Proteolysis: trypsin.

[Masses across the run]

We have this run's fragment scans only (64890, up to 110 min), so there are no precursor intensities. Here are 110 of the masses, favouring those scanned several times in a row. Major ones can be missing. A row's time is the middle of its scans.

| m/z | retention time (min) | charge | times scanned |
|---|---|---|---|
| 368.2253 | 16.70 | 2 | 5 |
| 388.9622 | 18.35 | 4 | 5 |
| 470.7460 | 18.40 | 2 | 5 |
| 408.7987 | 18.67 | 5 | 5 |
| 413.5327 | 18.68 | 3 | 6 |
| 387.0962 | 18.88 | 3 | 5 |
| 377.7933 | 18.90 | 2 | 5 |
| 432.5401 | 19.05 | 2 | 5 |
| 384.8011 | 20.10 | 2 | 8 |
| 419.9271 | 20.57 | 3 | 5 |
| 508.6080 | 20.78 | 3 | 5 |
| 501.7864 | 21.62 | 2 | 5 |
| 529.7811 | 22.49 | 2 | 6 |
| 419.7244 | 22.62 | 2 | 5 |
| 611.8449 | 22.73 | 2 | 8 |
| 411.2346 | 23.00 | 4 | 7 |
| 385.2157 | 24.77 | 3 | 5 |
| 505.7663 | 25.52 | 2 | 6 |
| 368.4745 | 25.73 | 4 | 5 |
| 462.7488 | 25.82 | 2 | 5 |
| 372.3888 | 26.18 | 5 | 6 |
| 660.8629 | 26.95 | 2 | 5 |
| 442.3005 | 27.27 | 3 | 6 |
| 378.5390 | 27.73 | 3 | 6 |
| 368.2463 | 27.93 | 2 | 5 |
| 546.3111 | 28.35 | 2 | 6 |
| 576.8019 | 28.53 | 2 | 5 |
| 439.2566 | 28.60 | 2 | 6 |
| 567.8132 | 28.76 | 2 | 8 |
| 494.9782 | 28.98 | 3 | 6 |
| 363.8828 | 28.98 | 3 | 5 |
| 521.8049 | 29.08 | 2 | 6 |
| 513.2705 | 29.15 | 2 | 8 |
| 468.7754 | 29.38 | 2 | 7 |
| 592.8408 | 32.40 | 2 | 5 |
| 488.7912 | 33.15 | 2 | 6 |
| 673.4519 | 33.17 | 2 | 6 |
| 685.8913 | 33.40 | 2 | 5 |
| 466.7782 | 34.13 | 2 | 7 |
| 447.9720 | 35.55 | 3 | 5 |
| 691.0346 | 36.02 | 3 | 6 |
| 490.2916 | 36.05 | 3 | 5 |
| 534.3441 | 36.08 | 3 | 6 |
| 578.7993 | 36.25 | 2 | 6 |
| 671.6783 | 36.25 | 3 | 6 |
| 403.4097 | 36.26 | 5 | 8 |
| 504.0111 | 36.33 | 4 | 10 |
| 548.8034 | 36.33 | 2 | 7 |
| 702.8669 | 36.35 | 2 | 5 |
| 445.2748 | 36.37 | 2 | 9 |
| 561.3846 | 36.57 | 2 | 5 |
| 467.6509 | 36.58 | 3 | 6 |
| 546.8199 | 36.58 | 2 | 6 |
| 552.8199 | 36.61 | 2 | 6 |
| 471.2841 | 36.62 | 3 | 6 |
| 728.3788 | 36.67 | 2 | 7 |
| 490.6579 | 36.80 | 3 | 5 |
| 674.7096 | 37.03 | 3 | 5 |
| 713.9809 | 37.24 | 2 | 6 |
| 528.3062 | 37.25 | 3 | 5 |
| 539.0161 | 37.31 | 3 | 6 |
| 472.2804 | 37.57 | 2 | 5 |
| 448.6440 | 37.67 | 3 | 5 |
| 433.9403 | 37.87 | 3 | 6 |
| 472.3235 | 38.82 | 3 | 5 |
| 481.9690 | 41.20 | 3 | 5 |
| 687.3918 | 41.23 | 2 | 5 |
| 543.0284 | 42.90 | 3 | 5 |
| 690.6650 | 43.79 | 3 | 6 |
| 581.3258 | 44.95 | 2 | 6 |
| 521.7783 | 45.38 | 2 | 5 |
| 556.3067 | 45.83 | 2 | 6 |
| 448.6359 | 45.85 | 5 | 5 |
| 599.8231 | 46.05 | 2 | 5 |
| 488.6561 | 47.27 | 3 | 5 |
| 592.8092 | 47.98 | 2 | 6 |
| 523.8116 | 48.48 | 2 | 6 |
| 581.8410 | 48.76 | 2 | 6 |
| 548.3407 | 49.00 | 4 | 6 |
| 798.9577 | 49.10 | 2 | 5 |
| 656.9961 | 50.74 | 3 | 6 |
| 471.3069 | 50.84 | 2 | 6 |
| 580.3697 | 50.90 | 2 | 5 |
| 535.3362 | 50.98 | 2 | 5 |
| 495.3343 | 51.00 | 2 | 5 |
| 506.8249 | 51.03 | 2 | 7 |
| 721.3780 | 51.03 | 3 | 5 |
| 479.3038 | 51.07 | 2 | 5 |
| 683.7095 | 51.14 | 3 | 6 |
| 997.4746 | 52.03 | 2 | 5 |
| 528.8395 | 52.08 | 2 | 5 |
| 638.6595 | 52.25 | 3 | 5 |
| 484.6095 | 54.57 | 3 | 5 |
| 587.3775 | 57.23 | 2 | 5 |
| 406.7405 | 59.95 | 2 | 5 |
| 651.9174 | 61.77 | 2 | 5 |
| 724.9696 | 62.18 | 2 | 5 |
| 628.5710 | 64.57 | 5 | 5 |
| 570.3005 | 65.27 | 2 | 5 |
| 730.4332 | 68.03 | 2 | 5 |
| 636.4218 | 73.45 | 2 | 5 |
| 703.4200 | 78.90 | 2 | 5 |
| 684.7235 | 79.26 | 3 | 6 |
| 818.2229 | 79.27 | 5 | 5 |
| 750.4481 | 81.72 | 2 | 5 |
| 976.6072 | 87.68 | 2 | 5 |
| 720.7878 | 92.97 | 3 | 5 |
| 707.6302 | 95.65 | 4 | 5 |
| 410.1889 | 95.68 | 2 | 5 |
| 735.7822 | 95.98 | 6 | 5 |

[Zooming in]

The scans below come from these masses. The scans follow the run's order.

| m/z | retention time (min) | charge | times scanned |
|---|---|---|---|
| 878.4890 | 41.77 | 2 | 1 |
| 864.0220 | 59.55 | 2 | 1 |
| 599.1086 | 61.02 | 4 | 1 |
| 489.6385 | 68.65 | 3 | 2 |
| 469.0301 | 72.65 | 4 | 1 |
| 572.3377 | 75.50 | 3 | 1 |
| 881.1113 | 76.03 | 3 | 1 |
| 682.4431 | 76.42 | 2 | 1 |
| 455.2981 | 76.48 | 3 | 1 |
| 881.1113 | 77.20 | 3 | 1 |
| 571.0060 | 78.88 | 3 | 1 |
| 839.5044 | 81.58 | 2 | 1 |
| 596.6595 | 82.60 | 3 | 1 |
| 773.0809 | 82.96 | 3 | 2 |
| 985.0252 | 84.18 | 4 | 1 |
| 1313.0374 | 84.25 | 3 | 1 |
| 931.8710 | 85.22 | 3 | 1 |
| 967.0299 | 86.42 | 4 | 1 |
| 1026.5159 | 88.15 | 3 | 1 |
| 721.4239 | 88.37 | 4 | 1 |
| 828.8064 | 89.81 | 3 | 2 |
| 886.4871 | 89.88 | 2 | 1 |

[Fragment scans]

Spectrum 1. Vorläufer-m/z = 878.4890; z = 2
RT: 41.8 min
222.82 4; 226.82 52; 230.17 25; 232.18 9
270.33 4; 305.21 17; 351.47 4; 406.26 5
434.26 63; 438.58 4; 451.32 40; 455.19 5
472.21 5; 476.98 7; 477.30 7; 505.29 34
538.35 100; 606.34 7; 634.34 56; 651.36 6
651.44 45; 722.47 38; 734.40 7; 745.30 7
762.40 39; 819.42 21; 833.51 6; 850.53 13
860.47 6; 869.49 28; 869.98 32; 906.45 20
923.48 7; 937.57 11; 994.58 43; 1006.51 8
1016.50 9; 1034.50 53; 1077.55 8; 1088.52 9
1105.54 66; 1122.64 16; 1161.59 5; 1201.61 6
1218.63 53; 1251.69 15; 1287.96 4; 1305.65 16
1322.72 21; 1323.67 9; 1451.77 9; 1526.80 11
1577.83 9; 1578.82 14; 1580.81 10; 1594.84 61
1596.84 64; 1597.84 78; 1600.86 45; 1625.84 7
Interpreted peaks:
538.35  y2
1105.54  b8
434.26  b1
634.34  b3
1218.63  b9
1034.50  b7
651.44  y3
994.58  y7
451.32  y1
762.40  b4
722.47  y4
505.29  b2
869.98  parent-NH3(2+)
869.49  parent-H2O(2+)
1322.72  y10
819.42  b5
906.45  b6
305.21  intact tag
1305.65  b10
1122.64  y8
1251.69  y9
850.53  y5
937.57  y6
1016.50  b7-H2O
1088.52  b8-NH3
1006.51  a7
1077.55  a8
477.30  a2
734.40  a4
606.34  a3
833.51  y5-NH3
1201.61  b9-NH3
406.26  a1
Interpretation: (+304.21)-EAEQGSQAISK(+304.21) (secure, 99%)

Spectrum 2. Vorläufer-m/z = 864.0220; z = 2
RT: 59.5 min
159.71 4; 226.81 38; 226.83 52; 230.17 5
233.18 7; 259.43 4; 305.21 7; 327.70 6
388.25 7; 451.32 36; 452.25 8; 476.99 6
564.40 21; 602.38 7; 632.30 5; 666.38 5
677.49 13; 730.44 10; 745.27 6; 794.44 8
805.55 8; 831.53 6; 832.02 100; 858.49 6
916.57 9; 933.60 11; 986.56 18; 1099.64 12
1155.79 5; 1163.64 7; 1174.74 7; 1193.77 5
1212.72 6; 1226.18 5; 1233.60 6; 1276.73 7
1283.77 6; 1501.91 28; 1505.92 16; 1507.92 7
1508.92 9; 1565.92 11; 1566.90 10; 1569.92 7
Interpreted peaks:
832.02  parent-CH4SO(2+)
451.32  y1
564.40  y2
986.56  b6-CH4SO
677.49  y3
1099.64  b7-CH4SO
933.60  y5
730.44  b4-CH4SO
916.57  y5-NH3
805.55  y4
794.44  b4
452.25  b1
1174.74  y7
1276.73  b8
602.38  b3-CH4SO
1163.64  b7
305.21  intact tag
858.49  b5-CH4SO
666.38  b3
Interpretation: (+304.21)-M(+15.99)TLQQQIIK(+304.21) (secure, 99%)

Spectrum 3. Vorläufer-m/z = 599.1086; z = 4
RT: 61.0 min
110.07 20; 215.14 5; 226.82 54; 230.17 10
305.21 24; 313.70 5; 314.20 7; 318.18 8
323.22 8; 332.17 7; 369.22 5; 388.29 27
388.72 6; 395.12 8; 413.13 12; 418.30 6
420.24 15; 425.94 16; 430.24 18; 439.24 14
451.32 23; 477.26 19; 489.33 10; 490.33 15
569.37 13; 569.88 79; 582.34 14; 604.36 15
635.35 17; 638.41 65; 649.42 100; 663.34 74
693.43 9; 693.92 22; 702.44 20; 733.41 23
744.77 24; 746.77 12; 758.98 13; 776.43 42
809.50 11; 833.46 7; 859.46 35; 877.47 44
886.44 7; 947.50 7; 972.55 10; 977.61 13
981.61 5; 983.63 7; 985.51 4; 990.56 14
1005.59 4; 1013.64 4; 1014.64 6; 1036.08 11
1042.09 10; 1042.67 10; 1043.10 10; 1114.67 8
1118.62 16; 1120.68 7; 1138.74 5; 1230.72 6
Interpreted peaks:
649.42  y3
569.88  y5(2+)
663.34  b3
638.41  y6(2+)
877.47  b5
776.43  b4
859.46  b5-H2O
305.21  intact tag
451.32  y1
693.92  y7-NH3(2+)
702.44  y7(2+)
110.07  immonium H
477.26  b2
635.35  a3
425.94  y6(3+)
1118.62  b7
490.33  int. GK(+304.21)
420.24  b1
582.34  b10(3+)
990.56  b6
758.98  y8(2+)
809.50  y9(2+)
972.55  b6-H2O
693.43  y7-H2O(2+)
215.14  int. LT
1138.74  y5
Interpretation: (+304.21)-DGWLTIQHGK(+304.21)PTK(+304.21) (secure, 99%)

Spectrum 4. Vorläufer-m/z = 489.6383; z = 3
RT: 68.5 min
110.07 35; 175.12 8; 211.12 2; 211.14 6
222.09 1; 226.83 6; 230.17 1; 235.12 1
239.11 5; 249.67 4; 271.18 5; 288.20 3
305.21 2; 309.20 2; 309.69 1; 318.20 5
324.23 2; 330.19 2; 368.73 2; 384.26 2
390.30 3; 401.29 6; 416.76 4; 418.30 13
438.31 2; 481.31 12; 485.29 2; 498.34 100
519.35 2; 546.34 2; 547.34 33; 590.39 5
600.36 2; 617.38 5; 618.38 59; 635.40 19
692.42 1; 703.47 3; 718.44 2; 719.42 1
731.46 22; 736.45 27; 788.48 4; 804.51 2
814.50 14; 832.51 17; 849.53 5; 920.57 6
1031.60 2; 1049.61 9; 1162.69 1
Interpreted peaks:
498.34  y4
618.38  b3
110.07  immonium H
547.34  b2
736.45  y6
731.46  b4
635.40  y5
832.51  b5
814.50  b5-H2O
418.30  b1
481.31  y4-NH3
1049.61  y9
175.12  y1
920.57  y8
211.14  int. PL
401.29  y3
318.20  y5(2+)
849.53  y7
239.11  int. TH
590.39  a3
271.18  y2-NH3
249.67  y4(2+)
416.76  y7-NH3(2+)
703.47  a4
288.20  y2
390.30  a1
305.21  intact tag
485.29  b6(2+)
519.35  a2
368.73  y6(2+)
324.23  int. PLI
211.12  int. TH-CO
804.51  a5
384.26  y3-NH3
1031.60  y9-H2O
600.36  b3-H2O
718.44  y6-H2O
235.12  int. HP
719.42  y6-NH3
309.69  y5-NH3(2+)
Interpretation: (+304.21)-LEAITHPLIR (secure, 99%)

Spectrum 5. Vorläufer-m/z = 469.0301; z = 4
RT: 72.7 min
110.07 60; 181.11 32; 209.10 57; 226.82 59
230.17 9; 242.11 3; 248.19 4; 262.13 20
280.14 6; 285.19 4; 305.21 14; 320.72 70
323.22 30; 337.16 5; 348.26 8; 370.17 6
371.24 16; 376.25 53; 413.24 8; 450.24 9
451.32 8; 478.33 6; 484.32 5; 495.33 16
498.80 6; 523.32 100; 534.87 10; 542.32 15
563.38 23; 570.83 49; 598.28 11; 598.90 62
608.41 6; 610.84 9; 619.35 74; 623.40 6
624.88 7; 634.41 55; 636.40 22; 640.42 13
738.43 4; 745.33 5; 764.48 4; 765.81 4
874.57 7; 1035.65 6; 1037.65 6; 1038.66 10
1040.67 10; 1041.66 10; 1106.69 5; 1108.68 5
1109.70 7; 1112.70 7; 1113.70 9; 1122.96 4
Interpreted peaks:
523.32  b2
619.35  y11(2+)
320.72  y5(2+)
376.25  b1
570.83  y10(2+)
636.40  b3
371.24  y3
495.33  a2
542.32  y9(2+)
305.21  intact tag
640.42  y5
598.28  int. PGSQID
610.84  y11-NH3(2+)
413.24  y11(3+)
348.26  a1
623.40  y5-NH3
608.41  a3
498.80  y8(2+)
370.17  int. PGSQ
738.43  y6-NH3
242.11  int. PGS
Interpretation: (+304.21)-AFLPGSQIDLRPVR (secure, 99%)

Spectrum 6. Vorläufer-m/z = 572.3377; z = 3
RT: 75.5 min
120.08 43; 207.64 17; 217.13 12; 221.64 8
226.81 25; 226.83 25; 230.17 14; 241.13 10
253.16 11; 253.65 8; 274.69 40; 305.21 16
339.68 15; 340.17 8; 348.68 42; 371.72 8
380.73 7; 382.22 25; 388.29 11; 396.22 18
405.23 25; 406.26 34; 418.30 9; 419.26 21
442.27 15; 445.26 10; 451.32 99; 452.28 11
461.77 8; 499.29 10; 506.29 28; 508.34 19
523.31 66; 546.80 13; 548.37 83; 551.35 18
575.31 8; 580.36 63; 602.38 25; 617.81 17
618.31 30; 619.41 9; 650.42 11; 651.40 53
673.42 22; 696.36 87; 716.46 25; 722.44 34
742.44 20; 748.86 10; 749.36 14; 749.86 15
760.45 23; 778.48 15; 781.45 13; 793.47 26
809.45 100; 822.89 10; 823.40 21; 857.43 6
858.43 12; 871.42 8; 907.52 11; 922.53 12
Interpreted peaks:
809.45  b4
451.32  y1
696.36  b3
580.36  y2
651.40  y3
722.44  y4
506.29  b2
793.47  y5
419.26  b1
305.21  intact tag
781.45  a4
922.53  b5
Interpretation: (+304.21)-NSW(+3.99)LLAAAEK(+304.21) (probable, 90%)

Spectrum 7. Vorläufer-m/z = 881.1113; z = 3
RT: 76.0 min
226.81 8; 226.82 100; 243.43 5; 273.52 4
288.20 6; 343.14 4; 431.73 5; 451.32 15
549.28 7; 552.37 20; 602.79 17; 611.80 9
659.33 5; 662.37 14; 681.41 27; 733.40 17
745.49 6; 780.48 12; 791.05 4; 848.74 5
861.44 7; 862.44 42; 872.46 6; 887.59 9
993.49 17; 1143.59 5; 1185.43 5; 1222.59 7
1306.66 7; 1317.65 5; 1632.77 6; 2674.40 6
Interpreted peaks:
862.44  b5
681.41  y3
552.37  y2
993.49  b6
733.40  b4
451.32  y1
662.37  b3
780.48  y4
1306.66  y8
1222.59  b8
549.28  b2
1317.65  b9-H2O
1143.59  y7
Interpretation: (+304.21)-EDIAEMQTIYDTM(+15.99)VETK(+304.21) (secure, 99%)

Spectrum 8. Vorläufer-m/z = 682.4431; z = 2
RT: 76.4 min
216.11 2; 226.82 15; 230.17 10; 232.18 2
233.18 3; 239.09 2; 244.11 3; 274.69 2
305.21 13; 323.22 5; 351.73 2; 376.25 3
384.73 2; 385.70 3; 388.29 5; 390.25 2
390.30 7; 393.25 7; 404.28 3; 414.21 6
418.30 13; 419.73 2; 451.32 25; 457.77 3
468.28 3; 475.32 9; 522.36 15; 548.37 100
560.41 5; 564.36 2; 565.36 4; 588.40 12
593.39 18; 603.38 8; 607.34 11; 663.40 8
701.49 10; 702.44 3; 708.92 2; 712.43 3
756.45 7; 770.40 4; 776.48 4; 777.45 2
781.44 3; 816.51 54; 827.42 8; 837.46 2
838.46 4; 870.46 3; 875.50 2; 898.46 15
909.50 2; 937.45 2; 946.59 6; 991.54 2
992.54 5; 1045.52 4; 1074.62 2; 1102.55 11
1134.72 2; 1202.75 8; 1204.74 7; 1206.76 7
Interpreted peaks:
548.37  y2
816.51  b5
451.32  y1
418.30  b1
305.21  intact tag
588.40  b3
701.49  b4
475.32  b2
663.40  y3
390.30  a1
946.59  y6
560.41  a3
776.48  y4
Interpretation: (+304.21)-LGLLDPK(+304.21) (secure, 99%)
Likely interfering peptide: (+304.21)-TSNYGAFGWYAAK(+304.21), charge 3, m/z 682.03; its peaks: y2 522.36, y3 593.39, b3 607.34, y4 756.45, b4 770.40, b5 827.42, b6 898.46, b7 1045.52, b8 1102.55

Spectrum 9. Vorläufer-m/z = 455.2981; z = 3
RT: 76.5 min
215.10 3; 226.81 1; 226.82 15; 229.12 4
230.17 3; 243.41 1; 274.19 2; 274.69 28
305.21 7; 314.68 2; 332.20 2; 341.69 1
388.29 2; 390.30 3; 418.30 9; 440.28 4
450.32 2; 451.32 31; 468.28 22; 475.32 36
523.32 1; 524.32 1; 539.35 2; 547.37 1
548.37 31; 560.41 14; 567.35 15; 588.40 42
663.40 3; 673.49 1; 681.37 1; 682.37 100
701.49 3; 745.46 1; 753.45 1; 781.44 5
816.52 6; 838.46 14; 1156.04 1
The same neutral mass as scan 8, at another charge and at about the same time. Shared peaks include scan 8's b1, b2, b3, b4, b5, y1, y2 and y3.
Interpreted peaks:
588.40  b3
475.32  b2
451.32  y1
548.37  y2
274.69  y2(2+)
560.41  a3
418.30  b1
305.21  intact tag
816.52  b5
229.12  int. LD
701.49  b4
663.40  y3
390.30  a1
332.20  y3(2+)
673.49  a4
Interpretation: (+304.21)-LGLLDPK(+304.21) (secure, 99%)

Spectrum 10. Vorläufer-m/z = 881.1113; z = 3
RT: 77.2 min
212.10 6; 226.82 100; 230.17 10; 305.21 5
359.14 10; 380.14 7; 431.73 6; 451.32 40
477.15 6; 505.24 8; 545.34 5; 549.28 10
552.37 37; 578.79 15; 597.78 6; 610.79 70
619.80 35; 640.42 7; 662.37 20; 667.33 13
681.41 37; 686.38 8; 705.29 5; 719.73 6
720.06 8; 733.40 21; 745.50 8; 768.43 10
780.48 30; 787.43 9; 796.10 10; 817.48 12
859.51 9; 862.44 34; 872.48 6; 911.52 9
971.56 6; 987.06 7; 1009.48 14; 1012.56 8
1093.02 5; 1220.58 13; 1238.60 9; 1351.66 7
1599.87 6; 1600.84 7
The same precursor as scan 7. A modification may sit on another residue here, which would move the fragments between the two sites. The peaks in common include that scan's b2, b3, b4, b5, y1, y2, y3 and y4.
Interpreted peaks:
451.32  y1
552.37  y2
681.41  y3
862.44  b5
780.48  y4
733.40  b4
662.37  b3
1009.48  b6
1220.58  b8-H2O
549.28  b2
911.52  y5
1238.60  b8
1012.56  y6
380.14  int. YDT
305.21  intact tag
Interpretation: (+304.21)-EDIAEM(+15.99)QTIYDTMVETK(+304.21) (secure, 99%)

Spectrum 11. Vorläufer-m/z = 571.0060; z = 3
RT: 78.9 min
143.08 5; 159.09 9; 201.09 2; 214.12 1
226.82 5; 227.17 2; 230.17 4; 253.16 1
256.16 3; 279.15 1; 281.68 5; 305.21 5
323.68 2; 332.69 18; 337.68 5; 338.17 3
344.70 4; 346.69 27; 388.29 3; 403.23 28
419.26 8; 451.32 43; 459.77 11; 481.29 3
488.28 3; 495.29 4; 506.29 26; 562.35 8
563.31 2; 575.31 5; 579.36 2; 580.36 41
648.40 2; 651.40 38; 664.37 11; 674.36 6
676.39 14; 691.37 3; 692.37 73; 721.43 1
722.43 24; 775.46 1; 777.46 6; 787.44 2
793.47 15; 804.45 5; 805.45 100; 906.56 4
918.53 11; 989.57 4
Compared with scan 6, this peptide measures about 4.00 Da lighter. Recurring here: that scan's b1, b2, y1, y2, y3, y4 and y5. Shifted by that mass: scan 6's b3 to 692.37, b4 to 805.45, b5 to 918.53.
Interpreted peaks:
805.45  b4
692.37  b3
451.32  y1
580.36  y2
651.40  y3
506.29  b2
722.43  y4
793.47  y5
918.53  b5
664.37  a3
159.09  immonium W
562.35  y2-H2O
419.26  b1
777.46  a4
674.36  b3-H2O
143.08  int. AA
305.21  intact tag
281.68  y2-H2O(2+)
989.57  b6
906.56  y6
256.16  int. LAA
488.28  b2-H2O
227.17  int. LL
201.09  int. AE
787.44  b4-H2O
214.12  int. AAA
775.46  y5-H2O
Interpretation: (+304.21)-NSWLLAAAEK(+304.21) (secure, 99%)

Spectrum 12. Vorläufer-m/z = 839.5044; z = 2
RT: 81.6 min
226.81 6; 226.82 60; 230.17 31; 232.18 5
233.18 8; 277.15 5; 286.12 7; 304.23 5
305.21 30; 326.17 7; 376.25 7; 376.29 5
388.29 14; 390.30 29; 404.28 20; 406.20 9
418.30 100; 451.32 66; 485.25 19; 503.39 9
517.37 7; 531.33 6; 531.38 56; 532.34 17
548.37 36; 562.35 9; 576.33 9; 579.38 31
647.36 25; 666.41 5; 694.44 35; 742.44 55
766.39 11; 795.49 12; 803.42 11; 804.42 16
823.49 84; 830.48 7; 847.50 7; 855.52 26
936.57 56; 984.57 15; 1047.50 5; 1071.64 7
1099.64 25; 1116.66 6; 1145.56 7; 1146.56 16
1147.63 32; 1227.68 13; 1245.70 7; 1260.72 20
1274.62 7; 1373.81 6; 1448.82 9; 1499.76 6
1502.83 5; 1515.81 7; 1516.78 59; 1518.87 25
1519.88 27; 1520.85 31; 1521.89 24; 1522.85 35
Interpreted peaks:
418.30  b1
823.49  b4
451.32  y1
936.57  b5
531.38  b2
742.44  y3
694.44  b3
1147.63  y6
579.38  y2
305.21  intact tag
390.30  a1
855.52  y4
1099.64  b6
1260.72  y7
984.57  y5
1227.68  b7
795.49  a4
562.35  y2-NH3
503.39  a2
406.20  int. IYE
1071.64  a6
277.15  int. IY
Interpretation: (+304.21)-LIYEIYQK(+304.21) (secure, 99%)

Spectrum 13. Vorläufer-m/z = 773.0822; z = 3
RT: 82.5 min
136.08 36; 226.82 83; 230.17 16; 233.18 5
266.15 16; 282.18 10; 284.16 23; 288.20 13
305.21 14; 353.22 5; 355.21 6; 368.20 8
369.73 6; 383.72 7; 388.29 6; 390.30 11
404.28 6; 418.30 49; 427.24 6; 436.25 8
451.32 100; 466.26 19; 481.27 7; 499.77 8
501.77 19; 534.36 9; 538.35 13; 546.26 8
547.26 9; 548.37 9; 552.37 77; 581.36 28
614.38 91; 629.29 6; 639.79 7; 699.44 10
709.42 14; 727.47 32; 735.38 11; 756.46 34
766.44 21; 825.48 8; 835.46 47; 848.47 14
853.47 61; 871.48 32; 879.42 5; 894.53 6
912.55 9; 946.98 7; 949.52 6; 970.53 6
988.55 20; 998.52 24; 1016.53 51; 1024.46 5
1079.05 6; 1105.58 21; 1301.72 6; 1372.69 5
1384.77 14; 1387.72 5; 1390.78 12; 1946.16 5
Interpreted peaks:
451.32  y1
552.37  y2
853.47  b5
1016.53  b6
418.30  b1
835.46  b5-H2O
136.08  immonium Y
756.46  y4
871.48  y5
581.36  b2
998.52  b6-H2O
284.16  int. PVS
766.44  b4
1105.58  y7
988.55  a6
266.15  int. PVS-H2O
305.21  intact tag
709.42  b3
390.30  a1
699.44  y3
534.36  y2-H2O
546.26  int. PVSFD
825.48  a5
427.24  y5-H2O(2+)
369.73  y4-H2O(2+)
Interpretation: (+304.21)-IYQGSYPVSFDGFTK(+304.21) (secure, 99%)

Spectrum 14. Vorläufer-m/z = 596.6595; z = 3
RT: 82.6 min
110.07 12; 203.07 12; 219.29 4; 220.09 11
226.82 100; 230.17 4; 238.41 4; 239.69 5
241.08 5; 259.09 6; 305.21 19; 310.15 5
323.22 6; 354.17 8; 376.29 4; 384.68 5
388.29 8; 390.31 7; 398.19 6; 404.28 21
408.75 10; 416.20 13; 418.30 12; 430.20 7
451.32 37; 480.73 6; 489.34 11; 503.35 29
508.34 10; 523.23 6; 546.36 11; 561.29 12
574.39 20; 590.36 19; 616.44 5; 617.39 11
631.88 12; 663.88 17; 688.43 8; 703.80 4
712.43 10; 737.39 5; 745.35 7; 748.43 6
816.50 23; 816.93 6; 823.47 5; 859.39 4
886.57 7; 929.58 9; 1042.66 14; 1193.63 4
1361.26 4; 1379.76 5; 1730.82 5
Interpreted peaks:
503.35  b2
816.50  b5
404.28  b1
574.39  b3
305.21  intact tag
590.36  b8(2+)
663.88  b9(2+)
1042.66  b7
203.07  y2-NH3
110.07  immonium H
220.09  y2
929.58  b6
688.43  b4
430.20  y7(2+)
398.19  int. IHM(+15.99)
859.39  y7
376.29  a1
Interpretation: (+304.21)-VVANQIIHM(+15.99)LESN (secure, 99%)

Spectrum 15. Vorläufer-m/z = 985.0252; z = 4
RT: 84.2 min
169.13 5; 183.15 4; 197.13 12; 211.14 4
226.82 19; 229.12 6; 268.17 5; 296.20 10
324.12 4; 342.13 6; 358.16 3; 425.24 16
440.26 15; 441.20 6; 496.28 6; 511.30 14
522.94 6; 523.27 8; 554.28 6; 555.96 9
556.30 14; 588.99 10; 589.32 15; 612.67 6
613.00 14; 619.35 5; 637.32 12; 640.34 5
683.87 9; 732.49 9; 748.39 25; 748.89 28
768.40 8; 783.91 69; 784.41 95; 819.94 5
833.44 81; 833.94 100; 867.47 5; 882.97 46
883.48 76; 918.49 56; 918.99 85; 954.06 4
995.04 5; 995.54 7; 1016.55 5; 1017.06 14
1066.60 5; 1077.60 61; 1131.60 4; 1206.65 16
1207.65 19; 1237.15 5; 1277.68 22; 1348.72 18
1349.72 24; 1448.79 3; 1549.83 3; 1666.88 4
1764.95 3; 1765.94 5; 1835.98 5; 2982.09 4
Interpreted peaks:
833.94  b12(2+) iso1
784.41  b11(2+) iso1
918.99  b14(2+) iso1
833.44  b12(2+)
883.48  b13(2+) iso1
783.91  b11(2+)
1077.60  y10
918.49  b14(2+)
882.97  b13(2+)
748.89  b10(2+) iso1
748.39  b10(2+)
1349.72  y13 iso1
1277.68  y12
1207.65  y11 iso1
1348.72  y13
1206.65  y11
425.24  int. PVVE
440.26  y4
511.30  y5
197.13  int. PV
296.20  int. PVV
683.87  b9(2+)
768.40  y7
554.28  int. PVVEE
229.12  int. VE
268.17  int. VAP
867.47  y8
619.35  b8(2+)
169.13  int. PV-CO
1016.55  b16(2+)
640.34  y6
1835.98  b14
1765.94  b13 iso1
1237.15  b20-NH3(2+)
183.15  int. PI-CO
211.14  int. PI
1764.95  b13
358.16  int. VEE
Interpretation: (+304.21)-VRYEQSVAEEAVVAPVVEETVAAEPIVQEAPAPR (secure, 99%)

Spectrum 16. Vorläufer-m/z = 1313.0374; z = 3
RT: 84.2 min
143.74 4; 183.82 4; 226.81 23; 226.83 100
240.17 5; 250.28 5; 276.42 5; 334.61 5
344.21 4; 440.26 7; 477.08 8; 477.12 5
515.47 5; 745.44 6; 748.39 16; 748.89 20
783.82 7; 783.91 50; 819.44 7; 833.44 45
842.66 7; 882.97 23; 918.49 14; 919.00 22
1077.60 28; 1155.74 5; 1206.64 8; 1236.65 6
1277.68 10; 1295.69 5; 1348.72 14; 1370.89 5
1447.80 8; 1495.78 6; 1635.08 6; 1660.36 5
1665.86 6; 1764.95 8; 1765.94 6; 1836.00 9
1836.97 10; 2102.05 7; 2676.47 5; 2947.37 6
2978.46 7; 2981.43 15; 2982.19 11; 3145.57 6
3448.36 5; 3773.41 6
The same neutral mass as scan 15, at another charge and at about the same time. Shared peaks include that scan's b13(2+), b14, b14(2+), y4, y10, y11, y12 and y13.
Interpreted peaks:
783.91  b11(2+)
833.44  b12(2+)
1077.60  y10
882.97  b13(2+)
919.00  b14(2+) iso1
748.89  b10(2+) iso1
748.39  b10(2+)
1348.72  y13
918.49  b14(2+)
1277.68  y12
1836.00  b14
1206.64  y11
1447.80  y14
1764.95  b13
440.26  y4
1495.78  b10
1236.65  b20-H2O(2+)
1665.86  b12
Interpretation: (+304.21)-VRYEQSVAEEAVVAPVVEETVAAEPIVQEAPAPR (probable, 90%)

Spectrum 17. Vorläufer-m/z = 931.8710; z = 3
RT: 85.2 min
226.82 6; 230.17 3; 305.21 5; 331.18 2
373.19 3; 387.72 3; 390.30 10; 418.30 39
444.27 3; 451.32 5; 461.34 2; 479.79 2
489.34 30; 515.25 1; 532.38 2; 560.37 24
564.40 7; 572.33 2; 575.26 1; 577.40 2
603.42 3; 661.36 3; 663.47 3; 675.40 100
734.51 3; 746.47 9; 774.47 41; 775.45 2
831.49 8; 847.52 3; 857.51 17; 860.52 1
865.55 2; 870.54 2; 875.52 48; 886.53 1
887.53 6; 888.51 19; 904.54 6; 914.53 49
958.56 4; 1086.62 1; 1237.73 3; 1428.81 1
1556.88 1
Interpreted peaks:
564.40  y2
887.53  b5
305.21  intact tag
451.32  y1
958.56  b6
734.51  y4
663.47  y3
661.36  b3
1237.73  y8
865.55  y5
1086.62  b7
1428.81  b11
1556.88  b12
Interpretation: (+304.21)-NQNIIAQGSVVQPFQMAVIK(+304.21) (probable, 90%)

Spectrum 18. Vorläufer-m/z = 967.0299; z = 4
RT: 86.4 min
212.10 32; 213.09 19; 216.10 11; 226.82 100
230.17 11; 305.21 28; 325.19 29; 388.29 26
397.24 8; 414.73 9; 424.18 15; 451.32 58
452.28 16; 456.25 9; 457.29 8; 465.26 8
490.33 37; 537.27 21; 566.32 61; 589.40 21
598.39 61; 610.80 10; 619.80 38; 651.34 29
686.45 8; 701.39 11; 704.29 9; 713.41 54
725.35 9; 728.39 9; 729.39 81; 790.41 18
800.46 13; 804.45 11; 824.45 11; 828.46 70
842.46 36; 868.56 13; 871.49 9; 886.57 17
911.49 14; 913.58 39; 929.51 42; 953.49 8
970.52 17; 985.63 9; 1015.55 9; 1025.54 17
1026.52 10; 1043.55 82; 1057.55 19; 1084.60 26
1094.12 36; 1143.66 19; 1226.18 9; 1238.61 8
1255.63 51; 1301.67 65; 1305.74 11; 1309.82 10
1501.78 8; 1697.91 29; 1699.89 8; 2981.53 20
Interpreted peaks:
1043.55  b6
729.39  b3
828.46  b4
1301.67  y8
598.39  y2
566.32  b2
451.32  y1
713.41  y3
1255.63  b8
929.51  b5
913.58  int. PNLVGK(+304.21)
490.33  int. GK(+304.21)
1094.12  y14(2+)
842.46  y4
212.10  int. NP
1697.91  y12
325.19  int. PNL
651.34  y8(2+)
305.21  intact tag
1084.60  b14(2+)
537.27  int. PDPNL
589.40  int. VGK(+304.21)
213.09  int. PD
1057.55  y6
1143.66  y15(2+)
1025.54  b6-H2O
970.52  y5
452.28  b1
424.18  int. NPDP
911.49  b5-H2O
800.46  y16(3+)
216.10  int. TN
1305.74  y18(2+)
824.45  y4-H2O
701.39  a3
1026.52  b6-NH3
704.29  int. PFSQED
1015.55  a6
1226.18  b17(2+)
1501.78  y10
953.49  y5-NH3
686.45  int. VGK(+304.21)P
1238.61  b8-NH3
397.24  int. PVSL
Interpretation: (+304.21)-FNYVTNPDPNLVGK(+304.21)PVSLPFSQEDFK(+304.21) (secure, 99%)

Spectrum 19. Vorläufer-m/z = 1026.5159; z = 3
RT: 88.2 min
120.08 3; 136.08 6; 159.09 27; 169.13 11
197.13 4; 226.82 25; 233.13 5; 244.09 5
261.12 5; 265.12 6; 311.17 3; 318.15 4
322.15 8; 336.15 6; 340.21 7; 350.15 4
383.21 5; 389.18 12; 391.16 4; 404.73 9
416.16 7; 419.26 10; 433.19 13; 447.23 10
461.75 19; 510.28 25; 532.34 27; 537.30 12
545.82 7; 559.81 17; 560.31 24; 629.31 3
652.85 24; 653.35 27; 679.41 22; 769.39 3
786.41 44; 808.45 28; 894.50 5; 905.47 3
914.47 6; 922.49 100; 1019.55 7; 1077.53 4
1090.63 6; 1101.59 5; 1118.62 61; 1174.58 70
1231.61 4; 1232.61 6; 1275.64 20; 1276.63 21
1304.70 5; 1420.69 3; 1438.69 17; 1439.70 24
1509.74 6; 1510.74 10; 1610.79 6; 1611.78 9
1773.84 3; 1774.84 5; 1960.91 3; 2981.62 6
Interpreted peaks:
922.49  b5
1174.58  y10
1118.62  b7
786.41  y7
808.45  b4
159.09  immonium W
532.34  b2
1439.70  y12 iso1
560.31  y5
679.41  b3
1276.63  y11 iso1
1275.64  y11
1438.69  y12
389.18  int. PYQ
169.13  int. PV-CO
447.23  y4
1510.74  y13 iso1
419.26  b1
1611.78  y14 iso1
322.15  int. WY-CO
1019.55  b6
1090.63  a7
136.08  immonium Y
1509.74  y13
336.15  int. YTA
265.12  int. YT
914.47  y8
1610.79  y14
244.09  int. EN
1774.84  y15 iso1
894.50  a5
261.12  int. PY
1101.59  b7-NH3
233.13  int. PY-CO
1304.70  b8
383.21  int. PVW
1077.53  y9
318.15  int. YTA-H2O
197.13  int. PV
350.15  int. WY
391.16  int. FEN
769.39  y7-NH3
1773.84  y15
120.08  immonium F
311.17  int. NPV
629.31  y11-H2O(2+)
905.47  b5-NH3
1420.69  y12-H2O
Interpretation: (+304.21)-NIFENPVWYTAYTPYQPEISQGR (secure, 99%)

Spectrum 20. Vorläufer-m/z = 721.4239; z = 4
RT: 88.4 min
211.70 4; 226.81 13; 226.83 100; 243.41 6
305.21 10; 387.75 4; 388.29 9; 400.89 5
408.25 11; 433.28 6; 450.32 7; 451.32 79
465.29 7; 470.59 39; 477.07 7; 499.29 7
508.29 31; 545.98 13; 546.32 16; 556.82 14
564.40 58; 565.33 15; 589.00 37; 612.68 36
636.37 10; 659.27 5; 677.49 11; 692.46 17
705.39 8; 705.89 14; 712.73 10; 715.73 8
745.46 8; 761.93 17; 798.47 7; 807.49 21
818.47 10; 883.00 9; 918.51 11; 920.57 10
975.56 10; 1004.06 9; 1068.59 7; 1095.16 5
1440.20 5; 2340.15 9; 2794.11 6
Interpreted peaks:
451.32  y1
564.40  y2
470.59  b6(3+)
589.00  b9(3+)
612.68  b10(3+)
508.29  b7(3+)
761.93  b7(2+)
546.32  b8(3+) iso1
545.98  b8(3+)
677.49  y3
918.51  b10(2+)
305.21  intact tag
818.47  b8(2+)
883.00  b9(2+)
705.39  b6(2+)
Interpretation: (+304.21)-EHYK(+304.21)NELIEALGEAILK(+304.21) (secure, 99%)

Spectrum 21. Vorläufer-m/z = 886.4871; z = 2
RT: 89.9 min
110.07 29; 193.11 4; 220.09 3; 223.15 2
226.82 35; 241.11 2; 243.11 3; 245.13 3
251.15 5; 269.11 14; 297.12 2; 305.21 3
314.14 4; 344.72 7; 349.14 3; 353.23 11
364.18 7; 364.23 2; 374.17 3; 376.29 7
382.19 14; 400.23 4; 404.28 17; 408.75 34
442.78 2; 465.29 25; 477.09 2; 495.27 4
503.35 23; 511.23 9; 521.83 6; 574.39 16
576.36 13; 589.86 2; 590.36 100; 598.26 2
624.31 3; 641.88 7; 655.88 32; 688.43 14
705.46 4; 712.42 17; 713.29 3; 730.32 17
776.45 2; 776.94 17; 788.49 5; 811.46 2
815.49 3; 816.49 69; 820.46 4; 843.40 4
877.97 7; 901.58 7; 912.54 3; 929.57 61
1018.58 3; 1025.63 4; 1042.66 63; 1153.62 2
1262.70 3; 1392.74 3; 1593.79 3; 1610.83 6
Against scan 14, this peptide measures about 16.00 Da lighter. The peaks in common include scan 14's b2, b3, b4, b5, b6, b7, b8(2+) and y2. Moved by the same mass, divided by the ion's charge: scan 14's b9(2+) to 655.88, y7 to 843.40.
Interpreted peaks:
590.36  b8(2+)
816.49  b5
1042.66  b7
929.57  b6
655.88  b9(2+)
110.07  immonium H
503.35  b2
712.42  b10(2+)
404.28  b1
776.94  b11(2+)
730.32  y6
574.39  b3
688.43  b4
269.11  int. HM
382.19  int. IHM
511.23  int. HMLE
376.29  a1
877.97  parent-NH3(2+)
901.58  a6
788.49  a5
251.15  int. IH
1025.63  b7-NH3
314.14  int. ANQ
495.27  int. IIHM
843.40  y7
820.46  b12(2+)
713.29  y6-NH3
245.13  int. ML
912.54  b6-NH3
220.09  y2
349.14  y3
305.21  intact tag
374.17  int. MLE
243.11  int. NQ
223.15  int. IH-CO
364.23  int. IIH
811.46  b12-H2O(2+)
241.11  int. HM-CO
Interpretation: (+304.21)-VVANQIIHMLESN (secure, 99%)

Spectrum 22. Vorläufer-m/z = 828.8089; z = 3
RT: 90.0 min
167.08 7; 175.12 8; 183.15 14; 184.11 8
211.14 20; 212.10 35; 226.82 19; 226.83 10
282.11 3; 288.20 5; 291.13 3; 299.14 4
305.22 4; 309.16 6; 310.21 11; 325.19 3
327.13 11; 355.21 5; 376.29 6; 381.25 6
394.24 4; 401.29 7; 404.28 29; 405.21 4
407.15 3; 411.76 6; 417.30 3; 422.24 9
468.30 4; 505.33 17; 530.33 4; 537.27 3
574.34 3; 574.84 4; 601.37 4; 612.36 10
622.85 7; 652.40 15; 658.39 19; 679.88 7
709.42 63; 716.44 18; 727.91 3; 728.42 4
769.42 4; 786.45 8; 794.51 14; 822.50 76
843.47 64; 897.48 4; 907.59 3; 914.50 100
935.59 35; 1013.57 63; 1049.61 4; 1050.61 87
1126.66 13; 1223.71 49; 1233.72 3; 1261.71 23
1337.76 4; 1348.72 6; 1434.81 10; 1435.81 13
Interpreted peaks:
914.50  y9
1050.61  b7
822.50  b5
843.47  y8
1013.57  y10
709.42  b4
1223.71  y12
212.10  int. PN
935.59  b6
404.28  b1
1261.71  b9
211.14  int. PL
658.39  y6
505.33  b2
652.40  b3
794.51  a5
183.15  int. PL-CO
1435.81  y14 iso1
1126.66  y11
310.21  int. PLV
327.13  int. DPN
1434.81  y14
612.36  y12(2+)
422.24  y8(2+)
175.12  y1
786.45  y7
184.11  int. PN-CO
401.29  y3
309.16  int. PNP
376.29  a1
381.25  int. PLVA
288.20  y2
897.48  y9-NH3
1337.76  y13
530.33  y4
601.37  y5
305.22  intact tag
769.42  y7-NH3
1233.72  a9
907.59  a6
325.19  int. NPL
Interpretation: (+304.21)-VTFGLIDPNPLVAGQGAEILR (secure, 99%)

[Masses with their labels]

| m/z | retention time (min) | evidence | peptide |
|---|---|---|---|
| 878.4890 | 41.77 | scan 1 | (+304.21)-EAEQGSQAISK(+304.21) |
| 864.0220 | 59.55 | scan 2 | (+304.21)-M(+15.99)TLQQQIIK(+304.21) |
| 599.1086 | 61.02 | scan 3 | (+304.21)-DGWLTIQHGK(+304.21)PTK(+304.21) |
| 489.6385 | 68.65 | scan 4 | (+304.21)-LEAITHPLIR |
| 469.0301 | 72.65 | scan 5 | (+304.21)-AFLPGSQIDLRPVR |
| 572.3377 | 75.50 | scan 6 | (+304.21)-NSW(+3.99)LLAAAEK(+304.21) |
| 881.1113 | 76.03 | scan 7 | (+304.21)-EDIAEMQTIYDTM(+15.99)VETK(+304.21) |
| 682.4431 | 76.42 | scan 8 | (+304.21)-LGLLDPK(+304.21) |
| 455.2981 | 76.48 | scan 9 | (+304.21)-LGLLDPK(+304.21) |
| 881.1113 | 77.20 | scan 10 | (+304.21)-EDIAEM(+15.99)QTIYDTMVETK(+304.21) |
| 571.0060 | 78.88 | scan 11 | (+304.21)-NSWLLAAAEK(+304.21) |
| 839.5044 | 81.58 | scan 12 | (+304.21)-LIYEIYQK(+304.21) |
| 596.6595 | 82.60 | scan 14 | (+304.21)-VVANQIIHM(+15.99)LESN |
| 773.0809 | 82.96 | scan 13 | (+304.21)-IYQGSYPVSFDGFTK(+304.21) |
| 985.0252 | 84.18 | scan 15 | (+304.21)-VRYEQSVAEEAVVAPVVEETVAAEPIVQEAPAPR |
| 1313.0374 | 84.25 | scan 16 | (+304.21)-VRYEQSVAEEAVVAPVVEETVAAEPIVQEAPAPR |
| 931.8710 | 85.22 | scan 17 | (+304.21)-NQNIIAQGSVVQPFQMAVIK(+304.21) |
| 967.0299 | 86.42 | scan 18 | (+304.21)-FNYVTNPDPNLVGK(+304.21)PVSLPFSQEDFK(+304.21) |
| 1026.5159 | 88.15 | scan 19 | (+304.21)-NIFENPVWYTAYTPYQPEISQGR |
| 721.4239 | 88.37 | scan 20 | (+304.21)-EHYK(+304.21)NELIEALGEAILK(+304.21) |
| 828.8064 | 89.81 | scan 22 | (+304.21)-VTFGLIDPNPLVAGQGAEILR |
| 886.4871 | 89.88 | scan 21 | (+304.21)-VVANQIIHMLESN |